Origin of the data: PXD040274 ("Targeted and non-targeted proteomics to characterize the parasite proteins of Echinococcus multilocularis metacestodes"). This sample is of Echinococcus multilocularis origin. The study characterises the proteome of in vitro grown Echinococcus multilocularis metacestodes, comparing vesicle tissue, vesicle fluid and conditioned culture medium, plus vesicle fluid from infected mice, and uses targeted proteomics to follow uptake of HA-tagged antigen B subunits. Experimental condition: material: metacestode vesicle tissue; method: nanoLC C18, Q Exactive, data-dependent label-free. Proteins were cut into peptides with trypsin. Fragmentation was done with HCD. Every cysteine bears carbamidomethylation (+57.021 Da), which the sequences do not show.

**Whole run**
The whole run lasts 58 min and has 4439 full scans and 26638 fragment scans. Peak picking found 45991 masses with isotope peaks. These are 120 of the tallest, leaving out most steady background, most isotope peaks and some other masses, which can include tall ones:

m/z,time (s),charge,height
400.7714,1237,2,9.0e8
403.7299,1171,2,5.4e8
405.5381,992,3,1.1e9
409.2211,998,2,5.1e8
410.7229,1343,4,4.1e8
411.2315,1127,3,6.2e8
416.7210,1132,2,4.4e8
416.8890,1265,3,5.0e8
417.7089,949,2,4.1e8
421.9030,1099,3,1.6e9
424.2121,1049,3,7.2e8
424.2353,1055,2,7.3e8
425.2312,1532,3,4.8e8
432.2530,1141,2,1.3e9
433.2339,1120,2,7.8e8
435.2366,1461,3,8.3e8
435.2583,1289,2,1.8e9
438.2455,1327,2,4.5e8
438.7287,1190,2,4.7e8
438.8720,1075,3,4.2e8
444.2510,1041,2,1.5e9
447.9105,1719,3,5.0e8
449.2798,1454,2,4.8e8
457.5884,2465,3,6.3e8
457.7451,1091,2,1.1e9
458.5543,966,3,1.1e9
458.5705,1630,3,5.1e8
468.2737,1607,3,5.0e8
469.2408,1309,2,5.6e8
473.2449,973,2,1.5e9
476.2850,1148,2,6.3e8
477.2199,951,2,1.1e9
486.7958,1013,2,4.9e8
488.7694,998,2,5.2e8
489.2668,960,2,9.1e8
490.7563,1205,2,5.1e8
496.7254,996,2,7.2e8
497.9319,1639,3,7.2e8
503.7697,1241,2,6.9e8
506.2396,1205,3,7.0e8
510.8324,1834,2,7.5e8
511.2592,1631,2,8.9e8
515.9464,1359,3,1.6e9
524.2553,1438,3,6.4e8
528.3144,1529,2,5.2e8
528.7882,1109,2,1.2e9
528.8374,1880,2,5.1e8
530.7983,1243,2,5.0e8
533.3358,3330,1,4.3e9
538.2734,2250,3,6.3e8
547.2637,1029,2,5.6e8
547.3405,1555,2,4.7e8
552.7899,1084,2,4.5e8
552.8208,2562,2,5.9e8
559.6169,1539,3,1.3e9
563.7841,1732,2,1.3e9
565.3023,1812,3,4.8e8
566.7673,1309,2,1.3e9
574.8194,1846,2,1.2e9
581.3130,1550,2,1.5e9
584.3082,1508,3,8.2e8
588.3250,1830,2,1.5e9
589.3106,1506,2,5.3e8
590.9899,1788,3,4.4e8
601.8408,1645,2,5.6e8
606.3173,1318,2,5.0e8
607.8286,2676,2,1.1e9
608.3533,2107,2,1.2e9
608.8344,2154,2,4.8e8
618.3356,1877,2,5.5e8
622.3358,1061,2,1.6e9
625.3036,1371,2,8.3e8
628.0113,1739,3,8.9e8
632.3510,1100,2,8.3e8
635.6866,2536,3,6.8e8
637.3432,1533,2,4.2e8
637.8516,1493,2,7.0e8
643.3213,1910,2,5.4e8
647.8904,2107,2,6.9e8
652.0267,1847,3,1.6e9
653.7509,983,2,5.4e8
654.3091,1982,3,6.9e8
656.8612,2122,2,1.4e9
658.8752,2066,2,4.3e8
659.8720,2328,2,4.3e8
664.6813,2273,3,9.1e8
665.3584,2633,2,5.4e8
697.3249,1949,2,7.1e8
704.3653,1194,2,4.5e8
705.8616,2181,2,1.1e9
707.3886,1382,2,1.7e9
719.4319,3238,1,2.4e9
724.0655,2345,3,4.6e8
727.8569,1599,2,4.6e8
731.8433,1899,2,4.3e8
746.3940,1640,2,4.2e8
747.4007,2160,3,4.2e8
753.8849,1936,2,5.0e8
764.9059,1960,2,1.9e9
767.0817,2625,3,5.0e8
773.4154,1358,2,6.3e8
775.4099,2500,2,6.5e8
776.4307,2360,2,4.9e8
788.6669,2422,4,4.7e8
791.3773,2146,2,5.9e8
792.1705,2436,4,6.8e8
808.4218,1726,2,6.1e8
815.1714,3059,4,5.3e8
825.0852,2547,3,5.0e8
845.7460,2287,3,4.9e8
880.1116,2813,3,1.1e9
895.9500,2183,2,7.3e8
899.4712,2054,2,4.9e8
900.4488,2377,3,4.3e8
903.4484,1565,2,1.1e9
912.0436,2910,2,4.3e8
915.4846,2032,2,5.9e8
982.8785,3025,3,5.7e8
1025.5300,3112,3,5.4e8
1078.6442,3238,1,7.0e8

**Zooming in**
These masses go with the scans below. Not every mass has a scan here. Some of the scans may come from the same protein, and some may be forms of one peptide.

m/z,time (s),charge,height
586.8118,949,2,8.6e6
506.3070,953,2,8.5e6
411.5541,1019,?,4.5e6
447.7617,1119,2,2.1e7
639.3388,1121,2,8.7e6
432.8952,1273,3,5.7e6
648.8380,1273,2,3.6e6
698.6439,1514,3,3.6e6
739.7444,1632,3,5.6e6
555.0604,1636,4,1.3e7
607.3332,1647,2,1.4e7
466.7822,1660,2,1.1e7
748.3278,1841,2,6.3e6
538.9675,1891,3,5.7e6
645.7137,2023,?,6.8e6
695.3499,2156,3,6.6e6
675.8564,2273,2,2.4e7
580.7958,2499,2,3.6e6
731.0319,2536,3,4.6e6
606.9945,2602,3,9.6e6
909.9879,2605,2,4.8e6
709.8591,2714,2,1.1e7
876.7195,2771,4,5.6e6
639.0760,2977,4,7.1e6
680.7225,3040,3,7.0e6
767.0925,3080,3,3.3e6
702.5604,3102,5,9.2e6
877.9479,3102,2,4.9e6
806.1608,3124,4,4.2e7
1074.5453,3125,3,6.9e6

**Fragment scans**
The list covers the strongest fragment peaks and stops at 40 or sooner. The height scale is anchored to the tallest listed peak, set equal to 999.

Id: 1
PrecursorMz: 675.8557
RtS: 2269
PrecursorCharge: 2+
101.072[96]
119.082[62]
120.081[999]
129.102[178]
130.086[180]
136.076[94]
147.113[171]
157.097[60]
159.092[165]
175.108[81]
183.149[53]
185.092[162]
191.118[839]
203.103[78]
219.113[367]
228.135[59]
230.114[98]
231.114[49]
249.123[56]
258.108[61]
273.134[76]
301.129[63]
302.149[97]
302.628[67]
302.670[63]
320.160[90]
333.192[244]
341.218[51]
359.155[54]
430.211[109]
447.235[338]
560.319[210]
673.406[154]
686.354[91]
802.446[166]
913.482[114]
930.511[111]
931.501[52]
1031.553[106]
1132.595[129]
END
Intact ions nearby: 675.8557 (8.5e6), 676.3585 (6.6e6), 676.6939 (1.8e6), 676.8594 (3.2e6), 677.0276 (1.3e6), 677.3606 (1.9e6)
Peak identities: imm. Q at 101.07, imm. F at 120.08, y1-H2O at 129.10, y1-NH3 at 130.09, y1 at 147.11, imm. W at 159.09, int. TT-CO at 175.11, int. TT-H2O at 185.09, a2 at 191.12, int. TT at 203.10, b2 at 219.11, int. LN at 228.14, int. TQ at 230.11, int. FT-H2O at 231.11, int. FT at 249.12, int. QE at 258.11, int. NW-CO at 273.13, int. NW at 301.13, b3-H2O at 302.15, b3 at 320.16, y2 at 333.19, int. LLN at 341.22, int. TQE at 359.16, y3-NH3 at 430.21, y3 at 447.24, y4 at 560.32, y5 at 673.41, y6 at 802.45, y7-NH3 at 913.48, y7 at 930.51, y8 at 1031.55, y9 at 1132.60
Shortlist:
1) AFTTQELLNWK [very high]
Source protein: 26S proteasome non ATPase regulatory subunit 12 (EmuJ_000421800, A0A068Y1P4)

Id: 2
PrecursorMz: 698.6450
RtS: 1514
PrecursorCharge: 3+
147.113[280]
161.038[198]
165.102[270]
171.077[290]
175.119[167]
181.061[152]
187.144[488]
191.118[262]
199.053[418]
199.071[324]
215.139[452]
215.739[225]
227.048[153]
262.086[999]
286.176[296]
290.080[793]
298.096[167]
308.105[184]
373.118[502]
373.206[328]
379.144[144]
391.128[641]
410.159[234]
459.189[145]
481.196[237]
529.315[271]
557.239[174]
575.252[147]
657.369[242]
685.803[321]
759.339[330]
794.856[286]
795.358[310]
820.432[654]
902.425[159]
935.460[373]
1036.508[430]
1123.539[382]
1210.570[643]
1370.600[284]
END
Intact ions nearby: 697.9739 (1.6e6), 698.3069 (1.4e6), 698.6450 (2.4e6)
Peak identities: y1 at 147.11, int. TL-CO at 187.14, int. TL at 215.14, a2 at 262.09, int. TLA at 286.18, b2 at 290.08, int. FC at 308.11, b3-H2O at 373.12, y3 at 373.21, int. AFC at 379.14, b3 at 391.13, y4 at 529.32, b5-H2O at 557.24, b5 at 575.25, y5 at 657.37, y11++ at 685.80, y12++ at 759.34, y13++ at 794.86, y13++ iso1 at 795.36, y6 at 820.43, y7 at 935.46, y8 at 1036.51, y9 at 1123.54, y10 at 1210.57, y11 at 1370.60
Shortlist:
1) CETLAFCSSTDYQRPEK with an M+2 precursor [very high]
Source protein: 26S proteasome non ATPase regulatory subunit 12 (EmuJ_000421800, A0A068Y1P4)

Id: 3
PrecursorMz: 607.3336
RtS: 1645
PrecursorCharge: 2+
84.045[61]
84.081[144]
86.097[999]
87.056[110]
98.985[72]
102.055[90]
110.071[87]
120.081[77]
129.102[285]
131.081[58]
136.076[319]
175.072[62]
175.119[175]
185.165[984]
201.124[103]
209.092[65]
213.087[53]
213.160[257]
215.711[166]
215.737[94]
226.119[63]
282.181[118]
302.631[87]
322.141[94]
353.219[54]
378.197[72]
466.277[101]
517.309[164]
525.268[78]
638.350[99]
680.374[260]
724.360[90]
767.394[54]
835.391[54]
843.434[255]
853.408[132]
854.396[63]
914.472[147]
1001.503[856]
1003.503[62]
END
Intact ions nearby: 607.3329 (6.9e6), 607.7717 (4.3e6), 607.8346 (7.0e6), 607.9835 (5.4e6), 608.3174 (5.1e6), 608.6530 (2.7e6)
Peak identities: imm. Q-NH3 at 84.05, imm. L/I at 86.10, imm. Y at 136.08, y1 at 175.12, a2 at 185.17, int. IS at 201.12, b2 at 213.16, b3-H2O at 282.18, int. SAY at 322.14, b4-H2O at 353.22, y4 at 517.31, y5 at 680.37, y6 at 843.43, y7 at 914.47, y8 at 1001.50
Shortlist:
1) VISAYYTQIR [very high]
Source protein: 26S proteasome non ATPase regulatory subunit 12 (EmuJ_000421800, A0A068Y1P4)
Another precursor seems to contribute: DSNMELFGSSK (2+), giving y4 at 378.20, y5 at 525.27, y6 at 638.35, y7 at 767.39

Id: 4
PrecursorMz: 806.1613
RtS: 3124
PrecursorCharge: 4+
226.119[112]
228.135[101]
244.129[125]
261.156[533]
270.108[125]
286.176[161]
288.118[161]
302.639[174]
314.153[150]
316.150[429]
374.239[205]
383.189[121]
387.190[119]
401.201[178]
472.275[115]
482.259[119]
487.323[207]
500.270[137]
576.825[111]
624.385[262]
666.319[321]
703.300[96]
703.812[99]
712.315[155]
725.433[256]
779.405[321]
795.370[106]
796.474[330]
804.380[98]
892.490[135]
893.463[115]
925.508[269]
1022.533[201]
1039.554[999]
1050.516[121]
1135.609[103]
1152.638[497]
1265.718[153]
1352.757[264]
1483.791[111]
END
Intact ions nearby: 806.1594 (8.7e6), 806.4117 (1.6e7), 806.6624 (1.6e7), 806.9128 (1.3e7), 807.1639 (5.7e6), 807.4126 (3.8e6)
Peak identities: int. LN at 228.14, y2-NH3 at 244.13, y2 at 261.16, int. ATD-H2O at 270.11, b3 at 286.18, int. ATD at 288.12, int. TDV at 316.15, y3 at 374.24, b4-H2O at 383.19, int. ATDV at 387.19, b4 at 401.20, a5 at 472.28, b5-H2O at 482.26, y4 at 487.32, b5 at 500.27, y10++ at 576.83, y5 at 624.39, y6 at 725.43, y7 at 796.47, b15-H2O++ at 804.38, y8 at 925.51, y9-NH3 at 1022.53, y9 at 1039.55, y10-NH3 at 1135.61, y10 at 1152.64, y11 at 1265.72, y12 at 1352.76, y13 at 1483.79
Shortlist:
1) LATDVLNDWSHNATSLMSLINEATHLINK [very high]
Source protein: 26S proteasome non ATPase regulatory subunit 12 (EmuJ_000421800, A0A068Y1P4)

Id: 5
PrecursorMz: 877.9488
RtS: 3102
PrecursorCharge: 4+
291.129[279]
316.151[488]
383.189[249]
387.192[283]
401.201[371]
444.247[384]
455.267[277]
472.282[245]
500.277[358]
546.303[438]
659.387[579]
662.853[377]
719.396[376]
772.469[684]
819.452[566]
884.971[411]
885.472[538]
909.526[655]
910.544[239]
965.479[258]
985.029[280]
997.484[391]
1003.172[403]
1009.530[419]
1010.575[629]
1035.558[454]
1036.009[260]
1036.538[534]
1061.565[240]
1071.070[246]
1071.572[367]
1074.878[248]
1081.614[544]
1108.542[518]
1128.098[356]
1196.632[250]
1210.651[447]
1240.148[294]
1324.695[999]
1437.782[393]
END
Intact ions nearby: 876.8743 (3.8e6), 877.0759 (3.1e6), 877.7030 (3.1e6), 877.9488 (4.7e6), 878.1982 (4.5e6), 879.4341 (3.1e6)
Peak identities: int. TDV at 316.15, b4-H2O at 383.19, b4 at 401.20, y7++ at 455.27, b5 at 500.28, y4 at 546.30, y5 at 659.39, y11++ at 662.85, y12++ at 719.40, y6 at 772.47, y14++ at 819.45, y15++ at 884.97, y15++ iso1 at 885.47, y7 at 909.53, y25+++ at 965.48, y17++ at 985.03, y26+++ at 1003.17, y8 at 1010.58, y18++ at 1035.56, y19++ at 1071.07, y19++ iso1 at 1071.57, y9 at 1081.61, y20++ at 1128.10, y21++ at 1196.63, y10 at 1210.65, y22++ at 1240.15, y11 at 1324.70, y12 at 1437.78
Shortlist:
1) LATDVLNDWSHNATSLMSLINEATHLINKER with an M+2 precursor [high]
2) LATDVLN(deam)DWSHNATSLMSLINEATHLINKER with an M+1 precursor [very low]
Source protein: 26S proteasome non ATPase regulatory subunit 12 (EmuJ_000421800, A0A068Y1P4)

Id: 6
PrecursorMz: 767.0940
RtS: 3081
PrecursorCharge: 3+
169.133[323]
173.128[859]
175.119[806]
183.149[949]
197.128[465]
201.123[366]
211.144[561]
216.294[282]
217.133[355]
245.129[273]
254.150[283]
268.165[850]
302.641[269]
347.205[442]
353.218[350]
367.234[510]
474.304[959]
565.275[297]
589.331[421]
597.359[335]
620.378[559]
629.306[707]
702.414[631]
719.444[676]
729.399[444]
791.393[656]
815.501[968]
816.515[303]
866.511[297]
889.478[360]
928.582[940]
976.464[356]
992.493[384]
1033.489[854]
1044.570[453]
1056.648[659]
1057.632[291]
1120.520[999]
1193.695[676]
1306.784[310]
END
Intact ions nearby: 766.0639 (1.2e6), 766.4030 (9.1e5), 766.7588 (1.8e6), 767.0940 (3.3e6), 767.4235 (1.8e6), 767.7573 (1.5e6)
Peak identities: y1 at 175.12, a2 at 183.15, b2 at 211.14, int. PF-CO at 217.13, int. PF at 245.13, y4 at 474.30, y5 at 589.33, y10++ at 597.36, int. PPFTW at 629.31, y6 at 702.41, y7 at 815.50, y8 at 928.58, b8 at 992.49, y17++ at 1044.57, y9 at 1056.65, y10 at 1193.70, y11 at 1306.78
Shortlist:
1) IPPFTWSYLHQLLLDSVLR with an M+1 precursor [very high]
Source protein: Wd40 repeat (EmuJ_000768200, A0A068YCQ9)

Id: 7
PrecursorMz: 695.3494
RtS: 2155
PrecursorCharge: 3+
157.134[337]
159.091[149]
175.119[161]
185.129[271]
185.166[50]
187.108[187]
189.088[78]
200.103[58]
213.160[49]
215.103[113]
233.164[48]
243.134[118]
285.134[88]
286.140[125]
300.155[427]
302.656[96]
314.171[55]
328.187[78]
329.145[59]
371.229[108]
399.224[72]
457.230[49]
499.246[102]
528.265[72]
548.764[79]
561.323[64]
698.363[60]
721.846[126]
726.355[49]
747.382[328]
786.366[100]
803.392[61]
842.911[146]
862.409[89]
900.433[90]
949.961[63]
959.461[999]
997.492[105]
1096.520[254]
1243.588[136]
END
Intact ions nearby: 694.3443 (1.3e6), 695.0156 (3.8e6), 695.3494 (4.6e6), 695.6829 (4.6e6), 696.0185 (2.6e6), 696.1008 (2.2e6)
Peak identities: a2 at 157.13, y1 at 175.12, b2 at 185.13, int. VL-CO at 185.17, int. DV-CO at 187.11, int. AQ at 200.10, int. VL at 213.16, int. DV at 215.10, int. LE at 243.13, int. FH at 285.13, int. ADV at 286.14, b3 at 300.16, int. LEA at 314.17, int. DVL at 328.19, int. EAQ at 329.15, a4 at 371.23, b4 at 399.22, int. DVLE at 457.23, y9++ at 548.76, y4 at 561.32, y12++ at 721.85, y6 at 747.38, y13++ at 786.37, y14++ at 842.91, y7 at 862.41, y16++ at 949.96, y8 at 959.46, y9 at 1096.52, y10 at 1243.59
Shortlist:
1) IADVLEAQFHPDGECIIR with an M+1 precursor [very high]
Source protein: cGMP-dependent protein kinase (EmuJ_000158500, A0A087VZG3)

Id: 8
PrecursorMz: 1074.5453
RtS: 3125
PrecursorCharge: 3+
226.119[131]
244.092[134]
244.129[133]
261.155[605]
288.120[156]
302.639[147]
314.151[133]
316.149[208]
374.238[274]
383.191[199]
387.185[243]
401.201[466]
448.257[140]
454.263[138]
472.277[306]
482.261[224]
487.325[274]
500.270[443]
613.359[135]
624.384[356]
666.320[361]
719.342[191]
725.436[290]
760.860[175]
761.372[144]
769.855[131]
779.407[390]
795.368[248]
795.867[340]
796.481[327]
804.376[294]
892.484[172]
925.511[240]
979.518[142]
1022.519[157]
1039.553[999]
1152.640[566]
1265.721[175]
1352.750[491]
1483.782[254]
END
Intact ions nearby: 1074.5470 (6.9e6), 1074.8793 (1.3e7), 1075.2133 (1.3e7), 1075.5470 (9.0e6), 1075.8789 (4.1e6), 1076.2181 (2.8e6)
The same neutral mass as scan 4, at another charge and at about the same time. Recurring here: scan 4's y6, y7, y8, y9, y10, y11, y12 and y13.
Peak identities: int. NE at 244.09, y2-NH3 at 244.13, y2 at 261.16, int. ATD at 288.12, int. TDV at 316.15, y3 at 374.24, b4-H2O at 383.19, int. ATDV at 387.19, b4 at 401.20, a5 at 472.28, b5-H2O at 482.26, y4 at 487.33, b5 at 500.27, b6 at 613.36, y5 at 624.38, b13++ at 719.34, y6 at 725.44, b14-H2O++ at 760.86, b14++ at 769.86, y7 at 796.48, b15-H2O++ at 804.38, y8 at 925.51, y9-NH3 at 1022.52, y9 at 1039.55, y10 at 1152.64, y11 at 1265.72, y12 at 1352.75, y13 at 1483.78
Shortlist:
1) LATDVLNDWSHNATSLMSLINEATHLINK [very high]
Source protein: 26S proteasome non ATPase regulatory subunit 12 (EmuJ_000421800, A0A068Y1P4)

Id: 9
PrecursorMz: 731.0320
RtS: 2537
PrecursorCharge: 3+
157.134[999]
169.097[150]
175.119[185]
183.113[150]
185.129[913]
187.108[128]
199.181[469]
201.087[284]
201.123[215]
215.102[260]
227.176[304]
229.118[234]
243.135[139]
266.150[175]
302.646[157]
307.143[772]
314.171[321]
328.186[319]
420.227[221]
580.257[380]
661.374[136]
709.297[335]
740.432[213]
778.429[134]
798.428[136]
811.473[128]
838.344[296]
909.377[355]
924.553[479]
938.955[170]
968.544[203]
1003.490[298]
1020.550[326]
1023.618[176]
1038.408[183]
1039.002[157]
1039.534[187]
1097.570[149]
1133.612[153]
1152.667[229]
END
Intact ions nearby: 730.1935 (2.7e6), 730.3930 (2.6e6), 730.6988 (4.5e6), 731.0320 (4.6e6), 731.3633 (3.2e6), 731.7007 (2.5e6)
Peak identities: a2 at 157.13, b2 at 185.13, int. DV-CO at 187.11, int. LL-CO at 199.18, int. AE at 201.09, int. LD-CO at 201.12, int. DV at 215.10, int. LL at 227.18, int. LD at 229.12, int. EL at 243.14, y2 at 307.14, b3 at 314.17, int. LDV at 328.19, y3 at 420.23, y4 at 580.26, y5 at 709.30, y6 at 838.34, y7 at 909.38, b8 at 924.55, y15++ at 938.96, y16++ at 1003.49, b9 at 1023.62, y8 at 1038.41, y17++ at 1039.00, b10 at 1152.67
Shortlist:
1) LAELLRLDVEEAEECLCK with an M+1 precursor [very high]
Source protein: 26S proteasome non ATPase regulatory subunit 12 (EmuJ_000421800, A0A068Y1P4)

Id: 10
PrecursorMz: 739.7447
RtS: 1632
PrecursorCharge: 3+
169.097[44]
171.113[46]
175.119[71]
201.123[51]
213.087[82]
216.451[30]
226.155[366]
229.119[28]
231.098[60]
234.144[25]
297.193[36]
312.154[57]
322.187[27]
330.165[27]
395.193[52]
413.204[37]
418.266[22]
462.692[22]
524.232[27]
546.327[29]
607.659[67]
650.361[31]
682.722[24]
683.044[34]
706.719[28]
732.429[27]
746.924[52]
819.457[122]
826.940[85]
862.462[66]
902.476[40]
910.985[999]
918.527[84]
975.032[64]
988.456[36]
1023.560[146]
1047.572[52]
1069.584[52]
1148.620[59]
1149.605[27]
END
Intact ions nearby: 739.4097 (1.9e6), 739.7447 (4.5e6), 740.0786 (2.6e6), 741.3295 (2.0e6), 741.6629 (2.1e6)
Peak identities: int. AP at 169.10, b2 at 171.11, y1 at 175.12, int. PK at 226.16, int. APK at 297.19, y17+++ at 650.36, y13++ at 746.92, y14++ at 826.94, y15++ at 862.46, y16-NH3++ at 902.48, y16++ at 910.99, y17++ at 975.03, y18++ at 1023.56, y9 at 1069.58
Shortlist:
1) VAPKPACGPLRPIVNCPTLR with an M+1 precursor [high]
Source protein: 60S ribosomal protein L13 (EmuJ_000517800, A0A068Y6J0)

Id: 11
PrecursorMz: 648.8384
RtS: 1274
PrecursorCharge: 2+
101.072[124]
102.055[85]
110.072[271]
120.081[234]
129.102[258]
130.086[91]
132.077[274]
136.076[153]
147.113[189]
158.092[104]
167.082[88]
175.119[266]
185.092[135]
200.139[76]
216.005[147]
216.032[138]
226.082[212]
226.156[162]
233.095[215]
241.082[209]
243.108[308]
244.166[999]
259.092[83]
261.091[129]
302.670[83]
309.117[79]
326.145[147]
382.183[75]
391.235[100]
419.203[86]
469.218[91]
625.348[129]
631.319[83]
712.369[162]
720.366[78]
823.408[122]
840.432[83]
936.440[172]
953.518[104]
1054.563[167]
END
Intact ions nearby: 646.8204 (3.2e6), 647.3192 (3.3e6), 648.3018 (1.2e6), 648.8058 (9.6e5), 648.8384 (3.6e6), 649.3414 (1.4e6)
Peak identities: imm. Q at 101.07, imm. H at 110.07, imm. F at 120.08, y1-H2O at 129.10, y1-NH3 at 130.09, y1 at 147.11, int. SP-H2O at 167.08, int. SP at 185.09, b2-NH3 at 226.08, y2-H2O at 226.16, b2 at 243.11, y2 at 244.17, b3-H2O at 326.15, int. PFH at 382.18, int. SPFH at 469.22, y5 at 625.35, y6 at 712.37, y7-NH3 at 823.41, y7 at 840.43, y8 at 953.52, y9 at 1054.56
Shortlist:
1) NQTLQSPFHPK [very high]
Source protein: cGMP-dependent protein kinase (EmuJ_000158500, A0A087VZG3)

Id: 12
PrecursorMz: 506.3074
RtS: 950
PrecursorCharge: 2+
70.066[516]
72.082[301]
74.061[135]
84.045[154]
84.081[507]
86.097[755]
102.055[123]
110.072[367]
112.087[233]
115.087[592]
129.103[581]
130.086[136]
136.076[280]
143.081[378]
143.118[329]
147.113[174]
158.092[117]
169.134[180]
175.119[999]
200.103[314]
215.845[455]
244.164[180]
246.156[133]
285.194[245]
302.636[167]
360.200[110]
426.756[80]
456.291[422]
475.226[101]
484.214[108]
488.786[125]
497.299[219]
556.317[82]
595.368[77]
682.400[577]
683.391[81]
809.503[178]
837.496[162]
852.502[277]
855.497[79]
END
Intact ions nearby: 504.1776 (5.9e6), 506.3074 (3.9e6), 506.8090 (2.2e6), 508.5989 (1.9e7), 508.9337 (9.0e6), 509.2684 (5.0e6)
Peak identities: imm. P at 70.07, imm. L/I at 86.10, imm. R-NH3 at 112.09, a2 at 115.09, b2 at 143.08, y1-NH3 at 158.09, y1 at 175.12, b3 at 200.10, y2 at 246.16, y8-NH3++ at 426.76, y4 at 456.29, prec-H2O++ at 497.30, b6 at 556.32, y5-NH3 at 595.37, y6-NH3 at 682.40, a9 at 809.50, b9 at 837.50, y8-NH3 at 852.50
Shortlist:
1) AAGISRPIAR [very high]
Source protein: 60S ribosomal protein L13 (EmuJ_000517800, A0A068Y6J0)

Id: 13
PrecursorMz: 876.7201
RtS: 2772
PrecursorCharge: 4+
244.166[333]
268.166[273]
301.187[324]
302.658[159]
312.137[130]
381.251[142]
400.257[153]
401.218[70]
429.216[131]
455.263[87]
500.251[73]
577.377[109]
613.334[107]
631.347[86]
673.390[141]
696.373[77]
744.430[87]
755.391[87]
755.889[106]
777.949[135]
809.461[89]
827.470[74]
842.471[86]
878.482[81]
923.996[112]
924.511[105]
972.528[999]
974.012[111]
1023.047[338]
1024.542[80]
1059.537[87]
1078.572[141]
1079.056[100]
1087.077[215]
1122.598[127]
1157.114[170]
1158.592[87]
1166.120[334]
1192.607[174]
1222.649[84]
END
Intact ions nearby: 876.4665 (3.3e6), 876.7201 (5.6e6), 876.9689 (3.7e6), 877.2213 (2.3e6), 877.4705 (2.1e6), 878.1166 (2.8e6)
Peak identities: no assignments
Shortlist: none found

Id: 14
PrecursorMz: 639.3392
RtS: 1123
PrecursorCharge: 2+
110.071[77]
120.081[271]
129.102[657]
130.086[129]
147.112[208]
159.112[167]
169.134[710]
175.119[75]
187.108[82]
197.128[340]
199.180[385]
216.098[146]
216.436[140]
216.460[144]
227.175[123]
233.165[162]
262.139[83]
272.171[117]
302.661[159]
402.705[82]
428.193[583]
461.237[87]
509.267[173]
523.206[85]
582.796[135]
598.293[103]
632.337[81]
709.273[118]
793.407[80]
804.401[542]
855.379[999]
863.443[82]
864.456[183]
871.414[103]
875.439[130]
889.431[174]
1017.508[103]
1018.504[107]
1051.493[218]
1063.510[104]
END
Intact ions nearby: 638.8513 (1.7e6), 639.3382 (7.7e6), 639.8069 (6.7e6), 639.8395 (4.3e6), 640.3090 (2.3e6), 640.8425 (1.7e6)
Peak identities: imm. H at 110.07, y1-H2O at 129.10, y1-NH3 at 130.09, y1 at 147.11, a2 at 199.18, b2 at 227.18, y7++ at 428.19, y4 at 461.24, int. PCHQ at 523.21, y10++ at 582.80, y5 at 598.29, int. PCHQGE at 709.27, y7 at 855.38, y9 at 1051.49
Shortlist:
1) ILPVPCHQGEK [very high]
Source protein: 60S ribosomal protein L13 (EmuJ_000517800, A0A068Y6J0)

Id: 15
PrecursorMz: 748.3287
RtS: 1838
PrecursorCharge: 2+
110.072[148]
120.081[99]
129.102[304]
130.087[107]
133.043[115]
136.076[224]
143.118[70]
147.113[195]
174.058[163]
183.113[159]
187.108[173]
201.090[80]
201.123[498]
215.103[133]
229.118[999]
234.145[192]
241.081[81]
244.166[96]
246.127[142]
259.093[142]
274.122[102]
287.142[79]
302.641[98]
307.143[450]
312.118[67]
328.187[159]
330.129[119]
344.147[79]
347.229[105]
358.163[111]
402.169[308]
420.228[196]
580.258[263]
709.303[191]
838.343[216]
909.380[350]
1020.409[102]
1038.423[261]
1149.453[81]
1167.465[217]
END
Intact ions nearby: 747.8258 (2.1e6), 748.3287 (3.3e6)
Peak identities: y1-H2O at 129.10, y1-NH3 at 130.09, imm. C(cam) at 133.04, y1 at 147.11, int. DV-CO at 187.11, a2 at 201.12, int. DV at 215.10, b2 at 229.12, int. EE-H2O at 241.08, int. CL-CO at 246.13, int. EE at 259.09, int. CL at 274.12, y2 at 307.14, int. EEA-H2O at 312.12, b3 at 328.19, int. EEA at 330.13, int. DVE at 344.15, int. VEE at 358.16, y3 at 420.23, y4 at 580.26, y5 at 709.30, y6 at 838.34, y7 at 909.38, y8-H2O at 1020.41, y8 at 1038.42, y9-H2O at 1149.45, y9 at 1167.47
Shortlist:
1) LDVEEAEECLCK with an M+1 precursor [very high]
Source protein: 26S proteasome non ATPase regulatory subunit 12 (EmuJ_000421800, A0A068Y1P4)

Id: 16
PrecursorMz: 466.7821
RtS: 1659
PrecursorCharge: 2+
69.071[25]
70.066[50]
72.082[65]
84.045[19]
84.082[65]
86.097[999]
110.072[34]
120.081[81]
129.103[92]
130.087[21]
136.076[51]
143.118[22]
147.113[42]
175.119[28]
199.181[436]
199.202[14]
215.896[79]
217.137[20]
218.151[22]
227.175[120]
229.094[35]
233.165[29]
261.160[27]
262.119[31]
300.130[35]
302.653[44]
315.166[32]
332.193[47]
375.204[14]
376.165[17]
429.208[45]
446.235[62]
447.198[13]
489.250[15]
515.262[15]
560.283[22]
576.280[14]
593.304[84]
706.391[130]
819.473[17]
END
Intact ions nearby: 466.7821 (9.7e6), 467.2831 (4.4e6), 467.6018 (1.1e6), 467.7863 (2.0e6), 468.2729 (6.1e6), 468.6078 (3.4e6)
Peak identities: imm. K-NH3 at 84.08, imm. L/I at 86.10, imm. F at 120.08, y1-H2O at 129.10, y1-NH3 at 130.09, y1 at 147.11, a2 at 199.18, y2 at 218.15, b2 at 227.18, int. NN at 229.09, int. LF-CO at 233.17, int. LF at 261.16, int. FN at 262.12, int. NNA at 300.13, y3-NH3 at 315.17, y3 at 332.19, int. LFN at 375.20, int. FNN at 376.17, y4-NH3 at 429.21, y4 at 446.24, int. FNNA at 447.20, y5-NH3 at 576.28, y5 at 593.30, y6 at 706.39, y7 at 819.47
Shortlist:
1) IILFNNAK [very high]
Source protein: 60S ribosomal protein L13 (EmuJ_000517800, A0A068Y6J0)

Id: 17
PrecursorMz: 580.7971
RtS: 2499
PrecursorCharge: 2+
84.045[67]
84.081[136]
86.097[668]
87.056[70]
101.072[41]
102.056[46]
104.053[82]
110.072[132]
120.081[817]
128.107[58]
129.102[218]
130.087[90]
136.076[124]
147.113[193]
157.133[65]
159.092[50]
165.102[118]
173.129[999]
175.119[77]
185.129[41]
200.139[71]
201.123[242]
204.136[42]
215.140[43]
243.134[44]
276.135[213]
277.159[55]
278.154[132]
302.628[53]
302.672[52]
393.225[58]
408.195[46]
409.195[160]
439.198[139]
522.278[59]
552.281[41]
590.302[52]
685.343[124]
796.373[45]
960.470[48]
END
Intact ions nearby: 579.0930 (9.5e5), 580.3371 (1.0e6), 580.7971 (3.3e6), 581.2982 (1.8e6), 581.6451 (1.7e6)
Peak identities: imm. Q-NH3 at 84.05, imm. K-NH3 at 84.08, imm. L/I at 86.10, imm. Q at 101.07, imm. M at 104.05, imm. F at 120.08, y1-H2O at 129.10, y1-NH3 at 130.09, imm. Y at 136.08, y1 at 147.11, a2 at 173.13, b2 at 201.12, int. FQ at 276.14, y2 at 278.15, int. YIM at 408.20, y3 at 409.20, int. FQY at 439.20, y4 at 522.28, int. IFQY at 552.28, y5 at 685.34, y6-NH3 at 796.37, y7 at 960.47
Shortlist:
1) SIFQYIMMK [very high]
Source protein: cGMP-dependent protein kinase (EmuJ_000158500, A0A087VZG3)

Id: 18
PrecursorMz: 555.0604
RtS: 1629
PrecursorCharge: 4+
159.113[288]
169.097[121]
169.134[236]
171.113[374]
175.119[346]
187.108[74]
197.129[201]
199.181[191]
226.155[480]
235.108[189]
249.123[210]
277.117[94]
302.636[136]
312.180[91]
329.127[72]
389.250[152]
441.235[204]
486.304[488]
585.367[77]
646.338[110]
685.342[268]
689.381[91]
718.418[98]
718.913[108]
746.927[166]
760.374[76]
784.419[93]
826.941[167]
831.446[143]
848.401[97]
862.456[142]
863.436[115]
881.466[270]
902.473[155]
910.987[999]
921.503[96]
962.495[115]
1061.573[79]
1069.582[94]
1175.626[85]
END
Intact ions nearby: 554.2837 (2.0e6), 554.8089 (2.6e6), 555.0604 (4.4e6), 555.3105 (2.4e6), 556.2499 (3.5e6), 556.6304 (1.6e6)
Peak identities: int. AP at 169.10, b2 at 171.11, y1 at 175.12, int. PK at 226.16, int. PAC at 329.13, y3 at 389.25, y4 at 486.30, y5 at 646.34, y12++ at 718.42, y13++ at 746.93, y6 at 760.37, y14++ at 826.94, y15++ at 862.46, y16-NH3++ at 902.47, y16++ at 910.99, y9 at 1069.58
Shortlist:
1) VAPKPACGPLRPIVNCPTLR with an M+1 precursor [very high]
Source protein: 60S ribosomal protein L13 (EmuJ_000517800, A0A068Y6J0)

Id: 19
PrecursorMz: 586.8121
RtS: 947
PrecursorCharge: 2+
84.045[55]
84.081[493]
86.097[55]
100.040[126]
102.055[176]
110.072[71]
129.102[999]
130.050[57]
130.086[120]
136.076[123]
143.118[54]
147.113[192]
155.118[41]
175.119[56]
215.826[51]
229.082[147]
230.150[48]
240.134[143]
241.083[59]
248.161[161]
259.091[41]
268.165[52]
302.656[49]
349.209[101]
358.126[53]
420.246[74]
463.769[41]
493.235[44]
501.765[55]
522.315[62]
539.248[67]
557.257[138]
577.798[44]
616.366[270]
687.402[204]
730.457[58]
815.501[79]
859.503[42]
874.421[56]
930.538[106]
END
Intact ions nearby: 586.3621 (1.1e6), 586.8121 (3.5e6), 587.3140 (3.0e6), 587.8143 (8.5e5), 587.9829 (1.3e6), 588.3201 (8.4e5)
Peak identities: imm. E-H2O at 84.05, imm. K-NH3 at 84.08, imm. L/I at 86.10, imm. E at 102.06, y1-H2O at 129.10, y1-NH3 at 130.09, y1 at 147.11, b6-H2O at 539.25, b6 at 557.26, prec-H2O++ at 577.80, y6 at 616.37
Shortlist:
1) LAEGADVVAAEK [low]
Source protein: E3 ubiquitin-protein ligase (EmuJ_000946200, A0A068YAE3), if the peptide is right

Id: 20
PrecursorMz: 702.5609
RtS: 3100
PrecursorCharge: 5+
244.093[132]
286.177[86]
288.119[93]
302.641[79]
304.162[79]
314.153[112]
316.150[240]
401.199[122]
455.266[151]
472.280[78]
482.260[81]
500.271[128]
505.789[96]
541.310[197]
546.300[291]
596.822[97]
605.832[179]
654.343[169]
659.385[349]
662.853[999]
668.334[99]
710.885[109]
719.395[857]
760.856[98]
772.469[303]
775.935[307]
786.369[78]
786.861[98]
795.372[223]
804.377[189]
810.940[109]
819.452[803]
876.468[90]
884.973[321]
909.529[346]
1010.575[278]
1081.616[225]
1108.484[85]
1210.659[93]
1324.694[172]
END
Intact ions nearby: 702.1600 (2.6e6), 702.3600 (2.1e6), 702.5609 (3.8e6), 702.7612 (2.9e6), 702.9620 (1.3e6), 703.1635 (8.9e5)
Peak identities: int. NE at 244.09, b3 at 286.18, int. ATD at 288.12, y2 at 304.16, int. TDV at 316.15, b4 at 401.20, y7++ at 455.27, a5 at 472.28, b5-H2O at 482.26, b5 at 500.27, y8++ at 505.79, y9++ at 541.31, y4 at 546.30, y10-H2O++ at 596.82, y10++ at 605.83, y11-NH3++ at 654.34, y5 at 659.39, y11++ at 662.85, y12-NH3++ at 710.89, y12++ at 719.40, b14-H2O++ at 760.86, y6 at 772.47, y13++ at 775.94, b15-H2O++ at 804.38, y14-NH3++ at 810.94, y14++ at 819.45, y15-NH3++ at 876.47, y15++ at 884.97, y7 at 909.53, y8 at 1010.58, y9 at 1081.62, y10 at 1210.66, y11 at 1324.69
Shortlist:
1) LATDVLNDWSHNATSLMSLINEATHLINKER with an M+2 precursor [high]
Source protein: 26S proteasome non ATPase regulatory subunit 12 (EmuJ_000421800, A0A068Y1P4)

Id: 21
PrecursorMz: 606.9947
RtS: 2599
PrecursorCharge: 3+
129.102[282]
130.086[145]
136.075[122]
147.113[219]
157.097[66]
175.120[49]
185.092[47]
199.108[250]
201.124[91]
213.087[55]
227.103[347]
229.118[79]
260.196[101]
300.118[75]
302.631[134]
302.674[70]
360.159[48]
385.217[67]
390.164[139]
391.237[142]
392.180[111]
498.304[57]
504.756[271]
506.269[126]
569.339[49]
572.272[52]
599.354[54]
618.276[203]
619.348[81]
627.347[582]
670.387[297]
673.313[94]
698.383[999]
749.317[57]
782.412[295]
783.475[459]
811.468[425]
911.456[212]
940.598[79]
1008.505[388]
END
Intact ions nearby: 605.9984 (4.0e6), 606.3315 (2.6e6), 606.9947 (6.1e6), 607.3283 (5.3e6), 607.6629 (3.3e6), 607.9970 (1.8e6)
Peak identities: y1-H2O at 129.10, y1-NH3 at 130.09, imm. Y at 136.08, y1 at 147.11, int. PE-CO at 199.11, int. DL-CO at 201.12, int. PE at 227.10, int. DL at 229.12, y2 at 260.20, int. LDM at 360.16, b3 at 385.22, int. PEY at 390.16, y3 at 391.24, int. YLD at 392.18, b4 at 498.30, y8++ at 504.76, y4 at 506.27, a5 at 599.35, int. PEYLD at 618.28, y5 at 619.35, b5 at 627.35, a6 at 670.39, b6 at 698.38, int. PEYLDM at 749.32, y6 at 782.41, a7 at 783.48, b7 at 811.47, y7 at 911.46, y8 at 1008.51
Shortlist:
1) LRDLEALPEYLDMLK [very high]
Source protein: 26S proteasome non ATPase regulatory subunit 12 (EmuJ_000421800, A0A068Y1P4)

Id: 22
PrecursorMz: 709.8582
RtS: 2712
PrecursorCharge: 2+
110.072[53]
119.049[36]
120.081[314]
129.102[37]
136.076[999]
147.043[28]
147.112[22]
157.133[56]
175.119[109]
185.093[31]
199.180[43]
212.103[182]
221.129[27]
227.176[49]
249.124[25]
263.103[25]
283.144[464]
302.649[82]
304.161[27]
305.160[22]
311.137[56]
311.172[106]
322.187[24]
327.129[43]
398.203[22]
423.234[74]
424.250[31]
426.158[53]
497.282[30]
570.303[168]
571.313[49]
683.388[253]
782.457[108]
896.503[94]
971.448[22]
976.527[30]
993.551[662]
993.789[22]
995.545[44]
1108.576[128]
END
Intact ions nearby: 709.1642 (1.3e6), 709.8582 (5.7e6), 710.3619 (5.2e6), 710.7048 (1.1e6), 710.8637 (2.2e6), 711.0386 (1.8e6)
Peak identities: imm. F at 120.08, imm. Y at 136.08, y1 at 175.12, int. PN at 212.10, int. FT-CO at 221.13, int. FT at 249.12, int. FD at 263.10, a2 at 283.14, y2-NH3 at 305.16, b2 at 311.14, int. PNV at 311.17, y2 at 322.19, int. DPN at 327.13, y3 at 423.23, y8++ at 497.28, y4 at 570.30, y5 at 683.39, y6 at 782.46, y7 at 896.50, y8-NH3 at 976.53, y8 at 993.55, y9 at 1108.58
Shortlist:
1) YFDPNVLFTFR [very high]
Source protein: Bax inhibitor 1 (EmuJ_001071100, A0A068YLA8)

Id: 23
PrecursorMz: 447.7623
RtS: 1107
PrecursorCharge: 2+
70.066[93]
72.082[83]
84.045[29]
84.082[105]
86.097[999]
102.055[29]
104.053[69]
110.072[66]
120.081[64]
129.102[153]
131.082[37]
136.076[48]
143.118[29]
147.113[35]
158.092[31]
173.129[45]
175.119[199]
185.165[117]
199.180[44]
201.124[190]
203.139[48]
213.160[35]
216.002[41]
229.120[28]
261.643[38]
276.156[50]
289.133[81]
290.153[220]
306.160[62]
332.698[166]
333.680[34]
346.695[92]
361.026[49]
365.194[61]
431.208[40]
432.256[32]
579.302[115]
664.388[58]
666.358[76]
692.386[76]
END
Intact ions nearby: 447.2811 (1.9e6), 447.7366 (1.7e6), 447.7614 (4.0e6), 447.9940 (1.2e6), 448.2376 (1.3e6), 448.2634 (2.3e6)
Peak identities: no assignments
Shortlist: no confident match

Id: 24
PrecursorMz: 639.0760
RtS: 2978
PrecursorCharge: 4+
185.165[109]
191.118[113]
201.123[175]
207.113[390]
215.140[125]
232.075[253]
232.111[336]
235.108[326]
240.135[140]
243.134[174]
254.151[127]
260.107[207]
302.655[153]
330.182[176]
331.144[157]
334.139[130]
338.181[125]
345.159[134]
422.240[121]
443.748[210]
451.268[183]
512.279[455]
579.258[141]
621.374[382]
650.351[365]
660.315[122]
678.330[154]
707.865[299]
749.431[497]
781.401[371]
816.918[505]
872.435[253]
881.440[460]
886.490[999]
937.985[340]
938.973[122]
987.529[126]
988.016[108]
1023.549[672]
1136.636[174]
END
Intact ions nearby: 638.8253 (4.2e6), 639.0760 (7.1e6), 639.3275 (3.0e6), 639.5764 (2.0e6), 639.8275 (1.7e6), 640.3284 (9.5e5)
Peak identities: int. SL at 201.12, a2 at 207.11, int. IE-CO at 215.14, int. AC at 232.08, int. CV-CO at 232.11, b2 at 235.11, int. IE at 243.13, int. CV at 260.11, b3-H2O at 330.18, int. ACV at 331.14, int. AFD at 334.14, y2 at 338.18, int. LAC at 345.16, y7++ at 443.75, y3 at 451.27, y8++ at 512.28, b5 at 579.26, y5 at 621.37, y10++ at 650.35, b6-H2O at 660.32, b6 at 678.33, y11++ at 707.87, y6 at 749.43, y12++ at 781.40, y13++ at 816.92, y14-H2O++ at 872.44, y14++ at 881.44, y7 at 886.49, y15++ at 937.99, y8 at 1023.55, y9 at 1136.64
Shortlist:
1) FSLACVIEAFDYLHHQGIIYR with an M+1 precursor [very high]
Source protein: cGMP-dependent protein kinase (EmuJ_000158500, A0A087VZG3)

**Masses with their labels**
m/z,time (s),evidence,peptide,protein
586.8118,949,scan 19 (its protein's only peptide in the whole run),LAEGADVVAAEK (uncertain),"E3 ubiquitin-protein ligase (A0A068YAE3), if the peptide is right (rests on one peptide)"
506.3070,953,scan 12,AAGISRPIAR,60S ribosomal protein L13 (A0A068Y6J0)
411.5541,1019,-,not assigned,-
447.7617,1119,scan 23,not assigned,-
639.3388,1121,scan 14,ILPVPCHQGEK,60S ribosomal protein L13 (A0A068Y6J0)
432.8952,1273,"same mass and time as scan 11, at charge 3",NQTLQSPFHPK,cGMP-dependent protein kinase (A0A087VZG3)
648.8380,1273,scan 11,NQTLQSPFHPK,cGMP-dependent protein kinase (A0A087VZG3)
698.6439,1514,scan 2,CETLAFCSSTDYQRPEK with an M+2 precursor,26S proteasome non ATPase regulatory subunit 12 (A0A068Y1P4)
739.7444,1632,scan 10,VAPKPACGPLRPIVNCPTLR with an M+1 precursor,60S ribosomal protein L13 (A0A068Y6J0)
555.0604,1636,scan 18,VAPKPACGPLRPIVNCPTLR with an M+1 precursor,60S ribosomal protein L13 (A0A068Y6J0)
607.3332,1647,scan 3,VISAYYTQIR,26S proteasome non ATPase regulatory subunit 12 (A0A068Y1P4)
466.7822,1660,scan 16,IILFNNAK,60S ribosomal protein L13 (A0A068Y6J0)
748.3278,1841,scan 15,LDVEEAEECLCK with an M+1 precursor,26S proteasome non ATPase regulatory subunit 12 (A0A068Y1P4)
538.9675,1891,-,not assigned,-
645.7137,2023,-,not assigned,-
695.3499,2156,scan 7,IADVLEAQFHPDGECIIR with an M+1 precursor,cGMP-dependent protein kinase (A0A087VZG3)
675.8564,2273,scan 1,AFTTQELLNWK,26S proteasome non ATPase regulatory subunit 12 (A0A068Y1P4)
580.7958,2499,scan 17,SIFQYIMMK,cGMP-dependent protein kinase (A0A087VZG3)
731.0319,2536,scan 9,LAELLRLDVEEAEECLCK with an M+1 precursor,26S proteasome non ATPase regulatory subunit 12 (A0A068Y1P4)
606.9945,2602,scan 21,LRDLEALPEYLDMLK,26S proteasome non ATPase regulatory subunit 12 (A0A068Y1P4)
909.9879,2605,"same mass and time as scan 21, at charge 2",LRDLEALPEYLDMLK,26S proteasome non ATPase regulatory subunit 12 (A0A068Y1P4)
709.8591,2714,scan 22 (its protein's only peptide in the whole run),YFDPNVLFTFR,Bax inhibitor 1 (A0A068YLA8) (rests on one peptide)
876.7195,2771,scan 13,not assigned,-
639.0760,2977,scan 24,FSLACVIEAFDYLHHQGIIYR with an M+1 precursor,cGMP-dependent protein kinase (A0A087VZG3)
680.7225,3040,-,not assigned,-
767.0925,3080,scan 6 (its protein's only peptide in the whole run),IPPFTWSYLHQLLLDSVLR with an M+1 precursor,Wd40 repeat (A0A068YCQ9) (rests on one peptide)
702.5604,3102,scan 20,LATDVLNDWSHNATSLMSLINEATHLINKER with an M+2 precursor,26S proteasome non ATPase regulatory subunit 12 (A0A068Y1P4)
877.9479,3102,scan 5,LATDVLNDWSHNATSLMSLINEATHLINKER with an M+2 precursor,26S proteasome non ATPase regulatory subunit 12 (A0A068Y1P4)
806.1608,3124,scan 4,LATDVLNDWSHNATSLMSLINEATHLINK,26S proteasome non ATPase regulatory subunit 12 (A0A068Y1P4)
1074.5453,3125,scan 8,LATDVLNDWSHNATSLMSLINEATHLINK,26S proteasome non ATPase regulatory subunit 12 (A0A068Y1P4)

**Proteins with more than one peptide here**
- Scans 1, 2, 3, 4, 5, 8, 9, 15, 20 and 21: 8 peptides of 26S proteasome non ATPase regulatory subunit 12 (EmuJ_000421800, A0A068Y1P4). These scans cover residues 283-308, 320-336, 352-361, 365-382 and 407-437 of its 442 residues.
- Scans 7, 11, 17 and 24: 4 peptides of cGMP-dependent protein kinase (EmuJ_000158500, A0A087VZG3). These scans cover residues 473-481, 511-528, 801-821 and 969-979 of its 1010 residues.
- Scans 10, 12, 14, 16 and 18: 4 peptides of 60S ribosomal protein L13 (EmuJ_000517800, A0A068Y6J0). These scans cover residues 45-64, 82-91 and 123-141 of its 201 residues.